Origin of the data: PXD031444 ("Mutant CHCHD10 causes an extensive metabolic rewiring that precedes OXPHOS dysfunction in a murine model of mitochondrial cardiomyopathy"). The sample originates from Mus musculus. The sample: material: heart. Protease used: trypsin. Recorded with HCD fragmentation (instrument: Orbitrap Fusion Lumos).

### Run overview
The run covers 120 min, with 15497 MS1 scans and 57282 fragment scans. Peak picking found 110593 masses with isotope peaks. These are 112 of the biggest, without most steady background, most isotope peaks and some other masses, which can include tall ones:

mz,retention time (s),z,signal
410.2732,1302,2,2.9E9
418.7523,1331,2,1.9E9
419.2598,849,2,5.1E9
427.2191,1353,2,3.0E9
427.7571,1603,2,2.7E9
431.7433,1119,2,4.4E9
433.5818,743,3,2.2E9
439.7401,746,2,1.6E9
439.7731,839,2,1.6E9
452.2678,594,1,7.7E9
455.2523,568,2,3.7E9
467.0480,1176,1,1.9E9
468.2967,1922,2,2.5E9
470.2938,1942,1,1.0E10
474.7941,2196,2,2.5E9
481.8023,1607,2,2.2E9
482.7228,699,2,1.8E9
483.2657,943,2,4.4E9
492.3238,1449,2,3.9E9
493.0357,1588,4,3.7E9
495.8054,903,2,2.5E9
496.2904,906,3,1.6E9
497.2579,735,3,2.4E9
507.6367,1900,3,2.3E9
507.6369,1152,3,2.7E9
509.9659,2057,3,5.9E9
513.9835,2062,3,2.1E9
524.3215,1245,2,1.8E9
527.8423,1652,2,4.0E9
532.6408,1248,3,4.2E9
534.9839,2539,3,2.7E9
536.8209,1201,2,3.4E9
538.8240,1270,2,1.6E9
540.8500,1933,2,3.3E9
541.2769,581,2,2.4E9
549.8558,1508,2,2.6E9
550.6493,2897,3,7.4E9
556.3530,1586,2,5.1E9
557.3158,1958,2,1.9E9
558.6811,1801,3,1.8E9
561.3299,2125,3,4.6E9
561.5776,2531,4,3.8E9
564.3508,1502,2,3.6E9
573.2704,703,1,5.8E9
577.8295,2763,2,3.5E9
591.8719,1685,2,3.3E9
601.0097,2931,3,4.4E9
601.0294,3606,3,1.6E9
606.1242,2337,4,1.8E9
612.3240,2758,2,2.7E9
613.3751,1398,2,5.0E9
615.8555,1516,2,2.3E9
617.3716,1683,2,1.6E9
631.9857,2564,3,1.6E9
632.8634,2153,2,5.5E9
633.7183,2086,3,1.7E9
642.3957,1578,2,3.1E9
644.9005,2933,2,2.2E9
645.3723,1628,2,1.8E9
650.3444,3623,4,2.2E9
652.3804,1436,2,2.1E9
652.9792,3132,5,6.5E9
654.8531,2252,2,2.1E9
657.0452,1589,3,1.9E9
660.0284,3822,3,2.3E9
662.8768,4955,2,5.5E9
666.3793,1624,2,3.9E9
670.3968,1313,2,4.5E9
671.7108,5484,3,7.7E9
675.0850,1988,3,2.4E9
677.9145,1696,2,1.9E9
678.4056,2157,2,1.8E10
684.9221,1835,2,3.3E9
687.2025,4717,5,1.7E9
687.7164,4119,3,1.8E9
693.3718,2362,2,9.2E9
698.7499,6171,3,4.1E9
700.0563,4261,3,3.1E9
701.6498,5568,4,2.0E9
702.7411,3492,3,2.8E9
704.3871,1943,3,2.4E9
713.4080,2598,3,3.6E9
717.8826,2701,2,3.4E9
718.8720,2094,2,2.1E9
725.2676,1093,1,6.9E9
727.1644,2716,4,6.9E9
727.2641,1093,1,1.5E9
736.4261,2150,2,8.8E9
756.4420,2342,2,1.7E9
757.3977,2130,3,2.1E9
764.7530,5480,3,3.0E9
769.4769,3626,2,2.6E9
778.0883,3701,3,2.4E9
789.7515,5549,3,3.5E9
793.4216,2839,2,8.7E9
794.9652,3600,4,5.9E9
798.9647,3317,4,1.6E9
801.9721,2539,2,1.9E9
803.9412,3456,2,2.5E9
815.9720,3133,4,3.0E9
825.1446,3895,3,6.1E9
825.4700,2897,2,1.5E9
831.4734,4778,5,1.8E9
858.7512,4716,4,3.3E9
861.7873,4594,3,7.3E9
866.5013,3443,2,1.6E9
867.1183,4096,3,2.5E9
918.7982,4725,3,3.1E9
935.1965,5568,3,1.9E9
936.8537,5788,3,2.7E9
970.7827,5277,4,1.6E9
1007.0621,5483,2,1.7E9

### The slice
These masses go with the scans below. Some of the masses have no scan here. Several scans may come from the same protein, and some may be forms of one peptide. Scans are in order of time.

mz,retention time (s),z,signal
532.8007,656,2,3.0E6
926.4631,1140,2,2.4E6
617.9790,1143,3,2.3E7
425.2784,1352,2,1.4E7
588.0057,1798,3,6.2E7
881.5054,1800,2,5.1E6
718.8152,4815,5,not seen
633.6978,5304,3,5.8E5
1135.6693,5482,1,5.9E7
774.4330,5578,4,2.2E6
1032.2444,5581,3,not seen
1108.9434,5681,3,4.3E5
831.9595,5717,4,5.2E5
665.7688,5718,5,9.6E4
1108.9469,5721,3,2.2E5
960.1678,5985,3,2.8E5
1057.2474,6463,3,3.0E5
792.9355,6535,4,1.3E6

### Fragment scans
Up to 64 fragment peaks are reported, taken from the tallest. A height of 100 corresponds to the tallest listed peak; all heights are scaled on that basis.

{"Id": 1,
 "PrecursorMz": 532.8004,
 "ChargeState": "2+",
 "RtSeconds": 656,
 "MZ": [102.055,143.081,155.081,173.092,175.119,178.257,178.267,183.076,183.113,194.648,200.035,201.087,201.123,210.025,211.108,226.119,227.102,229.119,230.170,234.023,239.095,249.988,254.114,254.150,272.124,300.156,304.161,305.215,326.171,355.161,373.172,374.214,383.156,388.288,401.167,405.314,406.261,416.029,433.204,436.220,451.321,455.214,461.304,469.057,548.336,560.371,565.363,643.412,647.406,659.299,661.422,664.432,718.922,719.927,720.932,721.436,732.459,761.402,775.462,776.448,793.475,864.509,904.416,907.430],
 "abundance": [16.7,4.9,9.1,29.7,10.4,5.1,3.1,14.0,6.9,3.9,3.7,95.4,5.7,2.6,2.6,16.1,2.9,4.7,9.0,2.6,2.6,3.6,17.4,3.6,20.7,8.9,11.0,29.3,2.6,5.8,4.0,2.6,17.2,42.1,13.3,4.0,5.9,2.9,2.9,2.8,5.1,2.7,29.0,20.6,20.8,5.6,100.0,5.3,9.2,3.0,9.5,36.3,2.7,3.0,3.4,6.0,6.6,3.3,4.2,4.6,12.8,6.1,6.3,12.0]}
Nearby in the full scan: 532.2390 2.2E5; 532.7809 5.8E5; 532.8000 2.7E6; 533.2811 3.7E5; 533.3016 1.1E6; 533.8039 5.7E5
Rank 1: EAAEVK(tmtpro)N [90%]
Protein: Mitochondrial proton/calcium exchanger protein (Letm1, Q9Z2I0)
What each peak is: 565.36 y(2), 201.09 b(2), 664.43 y(3), 173.09 a(2), 305.22 whole tag, 548.34 y(2)-NH3, 272.12 b(3), 254.11 b(3)-H2O, 383.16 b(4)-H2O, 102.06 a(1), 183.08 b(2)-H2O, 401.17 b(4), 793.48 y(4), 661.42 internal-EVK(tmtpro), 647.41 y(3)-NH3, 300.16 internal-AEV, 732.46 internal-AEVK(tmtpro), 864.51 y(5), 201.12 internal-EV-CO, 643.41 internal-EVK(tmtpro)-H2O, 143.08 internal-AA, 229.12 internal-EV, 776.45 y(4)-NH3, 775.46 y(4)-H2O, 373.17 a(4), 211.11 internal-EV-H2O

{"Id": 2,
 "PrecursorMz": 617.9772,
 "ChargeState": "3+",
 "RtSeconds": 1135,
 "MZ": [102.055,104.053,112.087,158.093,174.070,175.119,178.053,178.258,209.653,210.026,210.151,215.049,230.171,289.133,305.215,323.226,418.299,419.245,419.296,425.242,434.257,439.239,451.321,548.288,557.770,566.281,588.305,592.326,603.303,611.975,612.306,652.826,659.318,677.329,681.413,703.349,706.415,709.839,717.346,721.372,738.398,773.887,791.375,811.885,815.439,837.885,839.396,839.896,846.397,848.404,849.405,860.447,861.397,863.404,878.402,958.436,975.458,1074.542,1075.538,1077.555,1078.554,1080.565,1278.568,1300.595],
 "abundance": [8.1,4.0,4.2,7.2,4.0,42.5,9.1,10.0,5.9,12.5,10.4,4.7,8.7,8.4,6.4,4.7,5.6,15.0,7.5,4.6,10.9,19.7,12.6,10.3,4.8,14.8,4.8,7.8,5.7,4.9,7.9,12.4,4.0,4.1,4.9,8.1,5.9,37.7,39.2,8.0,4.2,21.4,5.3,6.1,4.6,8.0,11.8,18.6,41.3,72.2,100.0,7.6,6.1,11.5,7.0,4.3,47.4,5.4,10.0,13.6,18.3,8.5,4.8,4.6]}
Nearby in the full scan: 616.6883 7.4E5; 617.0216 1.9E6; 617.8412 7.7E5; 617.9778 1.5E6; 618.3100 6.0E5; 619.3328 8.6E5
Rank 1: (tmtpro)-ETGERPSNEEIMR [99%]
Protein: Mitochondrial proton/calcium exchanger protein (Letm1, Q9Z2I0)
What each peak is: 975.46 y(8), 175.12 y(1), 717.35 b(10)(2+), 709.84 y(12)(2+), 773.89 b(11)(2+), 439.24 b(5)(2+), 419.25 y(3), 566.28 y(9)(2+), 652.83 b(9)(2+), 434.26 b(1), 548.29 y(4), 289.13 y(2)-NH3, 102.06 imm. E, 721.37 b(4), 612.31 prec-NH3(3+), 592.33 b(3), 860.45 b(5)-NH3, 158.09 y(1)-NH3, 878.40 y(7), 305.22 whole tag, 791.38 y(6), 611.98 prec-H2O(3+), 557.77 y(9)-NH3(2+), 588.31 b(8)(2+), 1300.60 y(11)-NH3, 958.44 y(8)-NH3, 112.09 imm. R-NH3, 677.33 y(5), 104.05 imm. M, 659.32 y(11)(2+)

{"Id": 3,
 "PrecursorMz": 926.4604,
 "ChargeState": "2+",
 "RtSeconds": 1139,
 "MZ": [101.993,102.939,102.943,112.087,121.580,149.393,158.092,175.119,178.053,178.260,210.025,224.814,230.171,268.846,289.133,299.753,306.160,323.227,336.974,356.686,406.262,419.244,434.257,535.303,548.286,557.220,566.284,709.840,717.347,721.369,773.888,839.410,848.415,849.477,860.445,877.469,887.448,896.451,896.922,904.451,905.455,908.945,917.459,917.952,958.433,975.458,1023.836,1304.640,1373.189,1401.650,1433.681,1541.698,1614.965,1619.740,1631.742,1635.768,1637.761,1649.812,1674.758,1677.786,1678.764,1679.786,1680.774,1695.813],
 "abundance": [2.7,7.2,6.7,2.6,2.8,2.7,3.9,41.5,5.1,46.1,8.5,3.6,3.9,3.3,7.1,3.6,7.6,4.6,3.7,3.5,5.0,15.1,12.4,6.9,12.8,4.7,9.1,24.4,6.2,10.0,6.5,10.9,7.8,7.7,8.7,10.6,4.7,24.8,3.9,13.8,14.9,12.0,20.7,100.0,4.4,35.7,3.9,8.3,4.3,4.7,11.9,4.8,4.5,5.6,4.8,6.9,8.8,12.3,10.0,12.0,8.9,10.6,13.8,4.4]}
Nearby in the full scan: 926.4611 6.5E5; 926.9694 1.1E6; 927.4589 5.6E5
Same neutral mass as scan 2, in a different charge state and at about the same time. The peaks in common include scan 2's b(10)(2+), b(11)(2+), y(1), y(3), y(4), y(8), y(9)(2+) and y(12)(2+).
Rank 1: (tmtpro)-ETGERPSNEEIMR [90%]
Protein: Mitochondrial proton/calcium exchanger protein (Letm1, Q9Z2I0)
What each peak is: 917.95 prec-NH3(2+), 175.12 y(1), 975.46 y(8), 709.84 y(12)(2+), 917.46 prec-H2O(2+), 419.24 y(3), 548.29 y(4), 434.26 b(1), 1433.68 b(10), 839.41 b(12)(2+), 877.47 b(5), 721.37 b(4), 566.28 y(9)(2+), 860.45 b(5)-NH3, 1304.64 b(9), 849.48 a(5), 306.16 y(2), 289.13 y(2)-NH3, 535.30 b(2), 773.89 b(11)(2+), 717.35 b(10)(2+), 406.26 a(1), 1401.65 y(12)-NH3, 557.22 internal-PSNEE, 958.43 y(8)-NH3, 158.09 y(1)-NH3, 112.09 imm. R-NH3

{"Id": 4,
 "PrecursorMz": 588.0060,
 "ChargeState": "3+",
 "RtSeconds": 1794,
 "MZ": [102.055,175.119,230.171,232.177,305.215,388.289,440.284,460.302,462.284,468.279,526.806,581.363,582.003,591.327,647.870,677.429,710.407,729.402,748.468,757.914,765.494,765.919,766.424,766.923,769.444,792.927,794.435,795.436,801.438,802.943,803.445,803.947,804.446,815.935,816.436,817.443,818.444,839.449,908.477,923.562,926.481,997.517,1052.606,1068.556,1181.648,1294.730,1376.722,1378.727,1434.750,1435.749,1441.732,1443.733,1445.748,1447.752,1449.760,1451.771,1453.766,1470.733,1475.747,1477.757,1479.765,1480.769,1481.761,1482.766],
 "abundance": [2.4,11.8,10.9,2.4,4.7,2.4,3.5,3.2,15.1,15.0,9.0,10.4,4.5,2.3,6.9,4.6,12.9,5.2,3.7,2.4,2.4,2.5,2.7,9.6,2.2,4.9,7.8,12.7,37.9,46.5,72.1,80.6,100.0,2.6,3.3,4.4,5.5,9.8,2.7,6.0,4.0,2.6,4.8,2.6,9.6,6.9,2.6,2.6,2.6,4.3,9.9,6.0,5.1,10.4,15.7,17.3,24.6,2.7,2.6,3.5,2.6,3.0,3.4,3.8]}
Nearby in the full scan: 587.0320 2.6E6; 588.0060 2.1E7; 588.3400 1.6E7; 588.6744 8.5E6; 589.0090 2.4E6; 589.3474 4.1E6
Rank 1: (tmtpro)-YIEESAASK(tmtpro)R [99%]
Protein: Mitochondrial proton/calcium exchanger protein (Letm1, Q9Z2I0)
What each peak is: 462.28 y(6)(2+), 468.28 b(1), 710.41 b(3), 175.12 y(1), 581.36 b(2), 839.45 b(4), 1181.65 y(8), 526.81 y(7)(2+), 1294.73 y(9), 647.87 y(9)(2+), 923.56 y(6), 1052.61 y(7), 305.22 whole tag, 677.43 y(3)-NH3, 582.00 prec-H2O(3+), 926.48 b(5), 748.47 y(4)-NH3, 440.28 a(1), 908.48 b(5)-H2O, 997.52 b(6), 1068.56 b(7), 765.49 y(4), 102.06 imm. E, 591.33 y(8)(2+)

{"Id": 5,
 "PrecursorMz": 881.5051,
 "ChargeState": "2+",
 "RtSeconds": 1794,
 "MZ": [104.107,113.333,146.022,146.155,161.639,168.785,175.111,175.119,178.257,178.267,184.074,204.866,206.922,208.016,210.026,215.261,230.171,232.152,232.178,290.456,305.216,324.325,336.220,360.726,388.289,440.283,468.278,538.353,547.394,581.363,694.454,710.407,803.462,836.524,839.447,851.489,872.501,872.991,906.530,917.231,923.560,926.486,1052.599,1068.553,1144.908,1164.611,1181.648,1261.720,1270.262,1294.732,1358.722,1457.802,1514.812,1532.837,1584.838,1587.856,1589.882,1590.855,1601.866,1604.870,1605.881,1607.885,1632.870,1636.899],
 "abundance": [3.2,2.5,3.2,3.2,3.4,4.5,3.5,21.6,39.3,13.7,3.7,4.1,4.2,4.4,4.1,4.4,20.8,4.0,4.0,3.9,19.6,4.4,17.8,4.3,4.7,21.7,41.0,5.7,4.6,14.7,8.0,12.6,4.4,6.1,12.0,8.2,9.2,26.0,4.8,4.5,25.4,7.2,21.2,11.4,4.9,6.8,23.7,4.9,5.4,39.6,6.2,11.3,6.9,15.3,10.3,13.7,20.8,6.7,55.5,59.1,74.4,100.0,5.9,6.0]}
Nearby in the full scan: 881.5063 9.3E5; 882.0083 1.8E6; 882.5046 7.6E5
Same neutral mass as scan 4, in a different charge state and at about the same time. Recurring here: that scan's b(4), b(5), b(7), y(1), y(6), y(7), y(8) and y(9).
Rank 1: (tmtpro)-YIEESAASK(tmtpro)R [99%]
Protein: Mitochondrial proton/calcium exchanger protein (Letm1, Q9Z2I0)
What each peak is: 468.28 b(1), 1294.73 y(9), 872.99 prec-NH3(2+), 923.56 y(6), 1181.65 y(8), 440.28 a(1), 175.12 y(1), 1052.60 y(7), 305.22 whole tag, 581.36 b(2), 710.41 b(3), 839.45 b(4), 1068.55 b(7), 872.50 prec-H2O(2+), 694.45 y(3), 926.49 b(5), 1164.61 y(8)-NH3, 836.52 y(5), 906.53 y(6)-NH3

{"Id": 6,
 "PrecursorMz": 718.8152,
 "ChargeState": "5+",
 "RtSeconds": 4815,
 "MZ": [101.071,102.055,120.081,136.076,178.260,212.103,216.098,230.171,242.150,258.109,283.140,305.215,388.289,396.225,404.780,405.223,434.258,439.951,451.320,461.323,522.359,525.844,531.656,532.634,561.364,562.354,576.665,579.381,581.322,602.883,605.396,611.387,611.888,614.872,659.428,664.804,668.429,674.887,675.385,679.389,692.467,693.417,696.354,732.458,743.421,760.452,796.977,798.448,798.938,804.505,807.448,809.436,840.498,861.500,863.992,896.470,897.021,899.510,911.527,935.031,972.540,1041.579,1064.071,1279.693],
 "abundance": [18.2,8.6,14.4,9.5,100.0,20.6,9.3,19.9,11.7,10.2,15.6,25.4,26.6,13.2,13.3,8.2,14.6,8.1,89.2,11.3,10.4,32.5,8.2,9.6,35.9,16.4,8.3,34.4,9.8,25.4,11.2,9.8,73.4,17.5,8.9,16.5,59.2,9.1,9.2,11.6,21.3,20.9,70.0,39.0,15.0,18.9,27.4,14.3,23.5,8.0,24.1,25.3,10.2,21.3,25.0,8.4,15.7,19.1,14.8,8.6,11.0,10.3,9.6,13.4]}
Rank 1: (tmtpro)-AK(tmtpro)LEATLQEEAAIQQEHLEELK(tmtpro)R [99%]
Protein: Mitochondrial proton/calcium exchanger protein (Letm1, Q9Z2I0)
What each peak is: 611.89 b(6)(2+), 668.43 b(7)(2+), 732.46 b(8)(2+), 561.36 b(5)(2+), 525.84 b(4)(2+), 796.98 b(9)(2+), 602.88 b(6)-H2O(2+), 305.22 whole tag, 863.99 y(11)(2+), 807.45 y(10)(2+), 798.94 y(10)-NH3(2+), 861.50 b(10)(2+), 899.51 y(12)(2+), 101.07 imm. Q, 614.87 y(7)(2+), 897.02 b(11)(2+), 743.42 y(9)(2+), 798.45 y(10)-H2O(2+), 404.78 b(2)(2+), 679.39 y(8)(2+), 461.32 b(3)(2+), 1064.07 y(15)(2+), 659.43 b(7)-H2O(2+), 935.03 y(13)(2+), 102.06 imm. E

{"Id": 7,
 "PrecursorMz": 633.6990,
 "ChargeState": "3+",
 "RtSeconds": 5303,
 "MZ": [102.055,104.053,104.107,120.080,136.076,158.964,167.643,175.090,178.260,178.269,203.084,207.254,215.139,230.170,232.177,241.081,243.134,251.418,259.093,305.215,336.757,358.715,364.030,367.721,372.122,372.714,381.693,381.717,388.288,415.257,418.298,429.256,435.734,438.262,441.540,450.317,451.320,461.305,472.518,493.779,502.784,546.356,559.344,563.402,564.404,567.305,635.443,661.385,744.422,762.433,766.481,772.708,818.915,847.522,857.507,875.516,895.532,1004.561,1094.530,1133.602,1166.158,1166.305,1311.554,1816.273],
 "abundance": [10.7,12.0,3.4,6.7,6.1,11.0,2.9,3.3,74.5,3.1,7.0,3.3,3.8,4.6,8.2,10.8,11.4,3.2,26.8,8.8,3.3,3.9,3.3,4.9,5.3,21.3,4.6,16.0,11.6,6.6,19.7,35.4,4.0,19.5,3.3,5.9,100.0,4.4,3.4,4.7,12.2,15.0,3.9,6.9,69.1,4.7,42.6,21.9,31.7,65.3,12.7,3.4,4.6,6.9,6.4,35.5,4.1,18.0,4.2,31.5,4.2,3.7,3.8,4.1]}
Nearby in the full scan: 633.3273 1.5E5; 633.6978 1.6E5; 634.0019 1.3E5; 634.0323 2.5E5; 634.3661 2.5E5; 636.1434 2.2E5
Rank 1: (tmtpro)-LQDTIEEMALK(tmtpro) [99%]
Protein: Mitochondrial proton/calcium exchanger protein (Letm1, Q9Z2I0)
What each peak is: 451.32 y(1), 564.40 y(2), 762.43 b(4), 635.44 y(3), 875.52 b(5), 744.42 b(4)-H2O, 1133.60 b(7), 259.09 internal-EE, 661.39 b(3), 418.30 b(1), 1004.56 b(6), 546.36 b(2), 766.48 y(4), 104.05 imm. M, 243.13 internal-IE, 241.08 internal-EE-H2O, 102.06 imm. E, 305.22 whole tag, 203.08 internal-MA, 847.52 a(5), 857.51 b(5)-H2O, 895.53 y(5), 215.14 internal-TI, 175.09 internal-MA-CO

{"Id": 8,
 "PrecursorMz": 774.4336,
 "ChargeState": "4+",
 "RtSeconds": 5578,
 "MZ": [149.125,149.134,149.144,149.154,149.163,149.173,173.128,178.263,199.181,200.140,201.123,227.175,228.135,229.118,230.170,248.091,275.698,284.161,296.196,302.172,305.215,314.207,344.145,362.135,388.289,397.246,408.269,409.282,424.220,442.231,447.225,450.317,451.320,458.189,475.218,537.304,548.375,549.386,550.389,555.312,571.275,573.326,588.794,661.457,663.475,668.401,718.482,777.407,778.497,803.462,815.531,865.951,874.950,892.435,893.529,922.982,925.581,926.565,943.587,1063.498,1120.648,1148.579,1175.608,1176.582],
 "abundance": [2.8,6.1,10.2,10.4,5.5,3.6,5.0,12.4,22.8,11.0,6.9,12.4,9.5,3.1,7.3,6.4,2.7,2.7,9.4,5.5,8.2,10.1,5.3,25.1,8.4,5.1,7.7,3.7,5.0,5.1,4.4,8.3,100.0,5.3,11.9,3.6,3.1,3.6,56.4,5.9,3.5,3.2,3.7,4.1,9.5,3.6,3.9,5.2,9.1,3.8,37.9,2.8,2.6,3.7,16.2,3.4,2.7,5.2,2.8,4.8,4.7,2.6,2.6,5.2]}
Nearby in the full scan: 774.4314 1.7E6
Rank 1: LISLTSALDDNK(tmtpro)DGNINIDDLVK(tmtpro) [90%]
Protein: Mitochondrial proton/calcium exchanger protein (Letm1, Q9Z2I0)
What each peak is: 451.32 y(1), 550.39 y(2), 199.18 a(2), 893.53 y(5), 227.18 b(2), 200.14 internal-NI-CO, 314.21 b(3), 228.14 internal-NI, 663.48 y(3), 296.20 b(3)-H2O, 778.50 y(4), 305.22 whole tag, 201.12 internal-IS, 302.17 internal-SLT, 458.19 internal-LDDN, 344.15 internal-LDD, 777.41 internal-DDNK(tmtpro), 173.13 internal-IS-CO, 1120.65 y(7), 409.28 b(4)-H2O, 668.40 b(7)-H2O, 922.98 b(15)-NH3(2+), 229.12 internal-LD, 275.70 y(2)(2+), 284.16 internal-SLT-H2O

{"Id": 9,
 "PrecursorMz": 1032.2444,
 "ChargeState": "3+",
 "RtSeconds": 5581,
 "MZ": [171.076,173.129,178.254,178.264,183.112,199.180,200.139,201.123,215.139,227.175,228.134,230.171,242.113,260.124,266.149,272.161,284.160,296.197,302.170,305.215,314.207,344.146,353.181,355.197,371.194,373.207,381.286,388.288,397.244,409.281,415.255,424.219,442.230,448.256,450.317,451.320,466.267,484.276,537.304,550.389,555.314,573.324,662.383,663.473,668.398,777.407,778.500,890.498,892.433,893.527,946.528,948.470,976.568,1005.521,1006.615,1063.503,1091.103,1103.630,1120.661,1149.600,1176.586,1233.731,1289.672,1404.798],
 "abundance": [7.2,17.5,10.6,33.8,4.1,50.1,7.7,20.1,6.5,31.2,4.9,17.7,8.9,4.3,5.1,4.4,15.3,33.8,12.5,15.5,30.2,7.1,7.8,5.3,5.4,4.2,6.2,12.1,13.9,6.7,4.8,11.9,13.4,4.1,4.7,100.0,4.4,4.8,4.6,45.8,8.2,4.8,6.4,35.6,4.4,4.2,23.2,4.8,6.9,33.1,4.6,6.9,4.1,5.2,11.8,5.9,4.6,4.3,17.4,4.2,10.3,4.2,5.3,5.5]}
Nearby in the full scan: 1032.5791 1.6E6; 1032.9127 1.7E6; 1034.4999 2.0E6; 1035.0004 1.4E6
Same neutral mass as scan 8, at another charge and at about the same time. The peaks in common include scan 8's b(2), b(3), y(1), y(2), y(3), y(4), y(5) and y(7).
Rank 1: LISLTSALDDNK(tmtpro)DGNINIDDLVK(tmtpro) [99%]
Protein: Mitochondrial proton/calcium exchanger protein (Letm1, Q9Z2I0)
What each peak is: 451.32 y(1), 199.18 a(2), 550.39 y(2), 663.47 y(3), 296.20 b(3)-H2O, 893.53 y(5), 227.18 b(2), 314.21 b(3), 778.50 y(4), 201.12 internal-IS, 173.13 internal-IS-CO, 1120.66 y(7), 305.22 whole tag, 284.16 internal-SLT-H2O, 302.17 internal-SLT, 1006.62 y(6), 242.11 internal-TSA-H2O, 200.14 internal-NI-CO, 344.15 internal-LDD, 409.28 b(4)-H2O, 215.14 internal-LT, 662.38 internal-DNK(tmtpro), 1404.80 y(10), 228.13 internal-NI, 415.26 internal-ISLT, 1091.10 y(14)(2+), 272.16 internal-SAL, 668.40 b(7)-H2O, 1103.63 y(7)-NH3, 260.12 internal-TSA, 373.21 internal-LTSA, 1233.73 y(8), 777.41 internal-DDNK(tmtpro), 183.11 internal-IS-H2O, 976.57 y(12)(2+)

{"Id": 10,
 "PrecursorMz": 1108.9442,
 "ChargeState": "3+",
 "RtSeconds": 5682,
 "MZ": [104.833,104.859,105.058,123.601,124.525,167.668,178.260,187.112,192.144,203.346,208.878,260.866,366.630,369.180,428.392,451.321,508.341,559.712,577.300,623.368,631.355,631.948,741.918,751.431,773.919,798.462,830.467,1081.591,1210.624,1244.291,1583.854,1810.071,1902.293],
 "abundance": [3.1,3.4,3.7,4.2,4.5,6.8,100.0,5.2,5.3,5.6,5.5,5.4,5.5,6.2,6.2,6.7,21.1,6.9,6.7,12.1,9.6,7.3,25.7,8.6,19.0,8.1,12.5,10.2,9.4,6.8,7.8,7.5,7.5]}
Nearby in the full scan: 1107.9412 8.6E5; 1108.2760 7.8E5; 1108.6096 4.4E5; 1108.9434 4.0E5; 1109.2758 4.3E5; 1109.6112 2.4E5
Rank 1: (tmtpro)-RVQQM(ox)IGQIDGLITQLETTQQDGK(tmtpro) [90%]
Protein: Mitochondrial proton/calcium exchanger protein (Letm1, Q9Z2I0)
What each peak is: 508.34 y(2), 773.92 b(11)(2+), 830.47 b(12)(2+), 623.37 y(3), 1081.59 y(7), 631.36 b(8)(2+), 1210.62 y(8), 751.43 y(4), 451.32 y(1)

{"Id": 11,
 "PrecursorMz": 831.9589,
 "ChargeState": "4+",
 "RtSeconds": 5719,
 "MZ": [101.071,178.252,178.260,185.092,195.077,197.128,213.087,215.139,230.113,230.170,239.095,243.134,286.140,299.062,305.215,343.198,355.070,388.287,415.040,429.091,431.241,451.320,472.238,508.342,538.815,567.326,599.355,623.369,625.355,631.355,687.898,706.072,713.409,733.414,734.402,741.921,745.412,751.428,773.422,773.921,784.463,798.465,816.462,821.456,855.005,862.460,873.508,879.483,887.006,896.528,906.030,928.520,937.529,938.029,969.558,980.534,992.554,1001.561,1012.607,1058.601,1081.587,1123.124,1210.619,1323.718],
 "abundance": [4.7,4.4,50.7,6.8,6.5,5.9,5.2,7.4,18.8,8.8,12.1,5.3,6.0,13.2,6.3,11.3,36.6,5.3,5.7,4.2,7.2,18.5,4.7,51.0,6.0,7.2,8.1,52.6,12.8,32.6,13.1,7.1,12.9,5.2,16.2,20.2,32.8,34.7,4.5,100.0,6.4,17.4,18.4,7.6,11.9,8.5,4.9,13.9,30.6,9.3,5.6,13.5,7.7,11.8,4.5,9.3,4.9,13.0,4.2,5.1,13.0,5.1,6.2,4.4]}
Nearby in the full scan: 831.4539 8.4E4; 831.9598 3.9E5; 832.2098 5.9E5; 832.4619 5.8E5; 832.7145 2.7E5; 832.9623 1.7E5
Same neutral mass as scan 10, in a different charge state. The peaks in common include that scan's b(8)(2+), b(11)(2+), y(1), y(2), y(3), y(4), y(7) and y(8).
Rank 1: (tmtpro)-RVQQM(ox)IGQIDGLITQLETTQQDGK(tmtpro) [99%]
Protein: Mitochondrial proton/calcium exchanger protein (Letm1, Q9Z2I0)
What each peak is: 773.92 b(11)(2+), 623.37 y(3), 508.34 y(2), 751.43 y(4), 745.41 b(10)(2+), 631.36 b(8)(2+), 887.01 b(13)(2+), 230.11 internal-TQ, 451.32 y(1), 734.40 y(4)-NH3, 879.48 y(5), 928.52 b(14)-H2O(2+), 687.90 b(9)(2+), 1001.56 b(15)(2+), 1081.59 y(7), 938.03 b(14)(2+) isotope, 343.20 internal-ITQ, 980.53 y(6), 862.46 y(5)-NH3, 937.53 b(14)(2+), 821.46 b(12)-H2O(2+), 215.14 internal-IT, 431.24 y(5)-H2O(2+), 567.33 b(7)(2+), 305.22 whole tag, 1210.62 y(8), 286.14 internal-IDG, 538.82 b(6)(2+), 197.13 internal-IT-H2O, 243.13 internal-LE, 733.41 y(4)-H2O, 992.55 b(15)-H2O(2+), 101.07 imm. Q, 472.24 internal-TQLE, 1323.72 y(9)

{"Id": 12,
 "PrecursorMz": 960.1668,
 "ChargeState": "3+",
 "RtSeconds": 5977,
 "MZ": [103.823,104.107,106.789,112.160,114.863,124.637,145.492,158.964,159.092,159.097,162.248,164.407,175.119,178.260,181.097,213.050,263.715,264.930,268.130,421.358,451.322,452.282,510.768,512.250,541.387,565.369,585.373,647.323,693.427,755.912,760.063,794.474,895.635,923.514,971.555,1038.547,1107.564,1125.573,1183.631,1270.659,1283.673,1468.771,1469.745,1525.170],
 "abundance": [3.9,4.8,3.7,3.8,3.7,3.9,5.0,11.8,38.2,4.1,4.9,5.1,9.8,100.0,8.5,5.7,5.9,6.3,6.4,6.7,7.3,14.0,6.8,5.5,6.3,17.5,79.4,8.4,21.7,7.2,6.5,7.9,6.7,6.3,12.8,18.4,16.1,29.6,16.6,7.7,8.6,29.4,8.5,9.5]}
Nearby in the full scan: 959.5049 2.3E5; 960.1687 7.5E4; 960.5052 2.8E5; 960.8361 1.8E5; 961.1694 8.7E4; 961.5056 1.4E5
Rank 1: (tmtpro)-FLQTEDSWVPTSPDTGLDPLTVR [99%]
Protein: Ribonuclease P protein subunit p25-like protein (Rpp25l, Q99JH1)
What each peak is: 585.37 y(5), 159.09 imm. W, 1125.57 b(7), 1468.77 y(14), 693.43 b(3), 1038.55 b(6), 565.37 b(2), 1183.63 y(11), 1107.56 b(7)-H2O, 452.28 b(1), 971.56 y(9), 175.12 y(1), 794.47 b(4), 1270.66 y(12), 923.51 b(5)

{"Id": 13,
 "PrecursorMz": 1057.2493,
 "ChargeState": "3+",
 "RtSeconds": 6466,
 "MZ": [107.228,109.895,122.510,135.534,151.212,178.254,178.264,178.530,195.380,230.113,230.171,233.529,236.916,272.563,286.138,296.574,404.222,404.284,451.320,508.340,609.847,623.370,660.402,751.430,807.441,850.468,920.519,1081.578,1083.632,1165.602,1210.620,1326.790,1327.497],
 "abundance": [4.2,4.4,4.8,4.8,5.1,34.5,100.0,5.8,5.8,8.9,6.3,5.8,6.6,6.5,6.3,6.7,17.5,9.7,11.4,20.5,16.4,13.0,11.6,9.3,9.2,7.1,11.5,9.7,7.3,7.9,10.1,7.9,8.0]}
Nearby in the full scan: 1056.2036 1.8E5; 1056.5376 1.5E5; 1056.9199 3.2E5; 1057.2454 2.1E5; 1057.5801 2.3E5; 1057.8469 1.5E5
Rank 1: (tmtpro)-VQQM(ox)IGQIDGLITQLETTQQDGK(tmtpro) picked at isotope +1 [90%]
Protein: Mitochondrial proton/calcium exchanger protein (Letm1, Q9Z2I0)
What each peak is: 508.34 y(2), 623.37 y(3), 660.40 b(3), 920.52 b(5), 451.32 y(1), 1210.62 y(8), 1081.58 y(7), 404.28 b(1), 751.43 y(4), 807.44 b(4), 286.14 internal-IDG

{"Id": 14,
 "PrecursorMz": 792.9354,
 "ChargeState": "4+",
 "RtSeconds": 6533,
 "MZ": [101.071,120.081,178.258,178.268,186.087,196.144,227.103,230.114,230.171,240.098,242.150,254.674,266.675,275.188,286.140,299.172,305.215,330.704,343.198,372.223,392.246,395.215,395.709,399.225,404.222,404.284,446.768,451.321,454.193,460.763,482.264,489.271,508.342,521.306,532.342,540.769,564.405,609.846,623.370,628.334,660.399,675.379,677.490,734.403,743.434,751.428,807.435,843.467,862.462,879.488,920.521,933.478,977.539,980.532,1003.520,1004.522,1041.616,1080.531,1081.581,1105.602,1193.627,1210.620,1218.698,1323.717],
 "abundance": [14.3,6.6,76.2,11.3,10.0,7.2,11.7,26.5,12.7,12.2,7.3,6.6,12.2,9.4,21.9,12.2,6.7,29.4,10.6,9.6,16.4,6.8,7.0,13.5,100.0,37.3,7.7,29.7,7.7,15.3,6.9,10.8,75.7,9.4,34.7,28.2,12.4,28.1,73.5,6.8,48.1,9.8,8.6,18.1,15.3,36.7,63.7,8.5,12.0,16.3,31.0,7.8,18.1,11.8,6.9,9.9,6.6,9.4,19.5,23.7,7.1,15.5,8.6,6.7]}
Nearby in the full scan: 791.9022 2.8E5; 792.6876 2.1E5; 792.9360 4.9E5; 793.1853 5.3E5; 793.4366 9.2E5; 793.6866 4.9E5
Compared with scan 11, the neutral mass is about 156.09 Da lighter. Shared peaks include scan 11's y(2), y(3), y(4), y(5), y(6), y(7), y(8) and y(9).
Rank 1: (tmtpro)-VQQM(ox)IGQIDGLITQLETTQQDGK(tmtpro) [99%]
Protein: Mitochondrial proton/calcium exchanger protein (Letm1, Q9Z2I0)
What each peak is: 508.34 y(2), 623.37 y(3), 807.44 b(4), 660.40 b(3), 404.28 b(1), 751.43 y(4), 532.34 b(2), 920.52 b(5), 451.32 y(1), 230.11 internal-TQ, 1105.60 b(7), 286.14 internal-IDG, 1081.58 y(7), 734.40 y(4)-NH3, 977.54 b(6), 879.49 y(5), 1210.62 y(8), 743.43 b(4)-CH4SO, 101.07 imm. Q, 399.23 internal-IDGL, 299.17 internal-IGQ, 862.46 y(5)-NH3, 980.53 y(6), 343.20 internal-ITQ, 186.09 internal-GQ, 242.15 internal-QI, 305.22 whole tag, 1323.72 y(9), 254.67 y(2)(2+)

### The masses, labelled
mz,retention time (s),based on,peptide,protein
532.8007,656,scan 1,EAAEVK(tmtpro)N,Letm1
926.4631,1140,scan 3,(tmtpro)-ETGERPSNEEIMR,Letm1
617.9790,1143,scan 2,(tmtpro)-ETGERPSNEEIMR,Letm1
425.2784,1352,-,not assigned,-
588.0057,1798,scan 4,(tmtpro)-YIEESAASK(tmtpro)R,Letm1
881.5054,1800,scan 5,(tmtpro)-YIEESAASK(tmtpro)R,Letm1
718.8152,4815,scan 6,(tmtpro)-AK(tmtpro)LEATLQEEAAIQQEHLEELK(tmtpro)R,Letm1
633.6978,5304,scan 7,(tmtpro)-LQDTIEEMALK(tmtpro),Letm1
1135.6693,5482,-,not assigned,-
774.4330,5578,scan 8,LISLTSALDDNK(tmtpro)DGNINIDDLVK(tmtpro),Letm1
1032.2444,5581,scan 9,LISLTSALDDNK(tmtpro)DGNINIDDLVK(tmtpro),Letm1
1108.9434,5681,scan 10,(tmtpro)-RVQQM(ox)IGQIDGLITQLETTQQDGK(tmtpro),Letm1
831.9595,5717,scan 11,(tmtpro)-RVQQM(ox)IGQIDGLITQLETTQQDGK(tmtpro),Letm1
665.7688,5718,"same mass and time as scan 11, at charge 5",(tmtpro)-RVQQM(ox)IGQIDGLITQLETTQQDGK(tmtpro),Letm1
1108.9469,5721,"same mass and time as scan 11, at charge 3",(tmtpro)-RVQQM(ox)IGQIDGLITQLETTQQDGK(tmtpro),Letm1
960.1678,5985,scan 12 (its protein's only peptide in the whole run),(tmtpro)-FLQTEDSWVPTSPDTGLDPLTVR,Rpp25l (rests on one peptide)
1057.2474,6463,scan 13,(tmtpro)-VQQM(ox)IGQIDGLITQLETTQQDGK(tmtpro) picked at isotope +1,Letm1
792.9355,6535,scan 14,(tmtpro)-VQQM(ox)IGQIDGLITQLETTQQDGK(tmtpro),Letm1

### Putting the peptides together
- Scans 1, 2, 3, 4, 5, 6, 7, 8, 9, 10, 11, 13 and 14: 8 peptides of Mitochondrial proton/calcium exchanger protein (Letm1, Q9Z2I0). These scans cover residues 263-273, 294-306, 463-485, 597-606, 610-633, 667-689 and 732-738 of its 738 residues.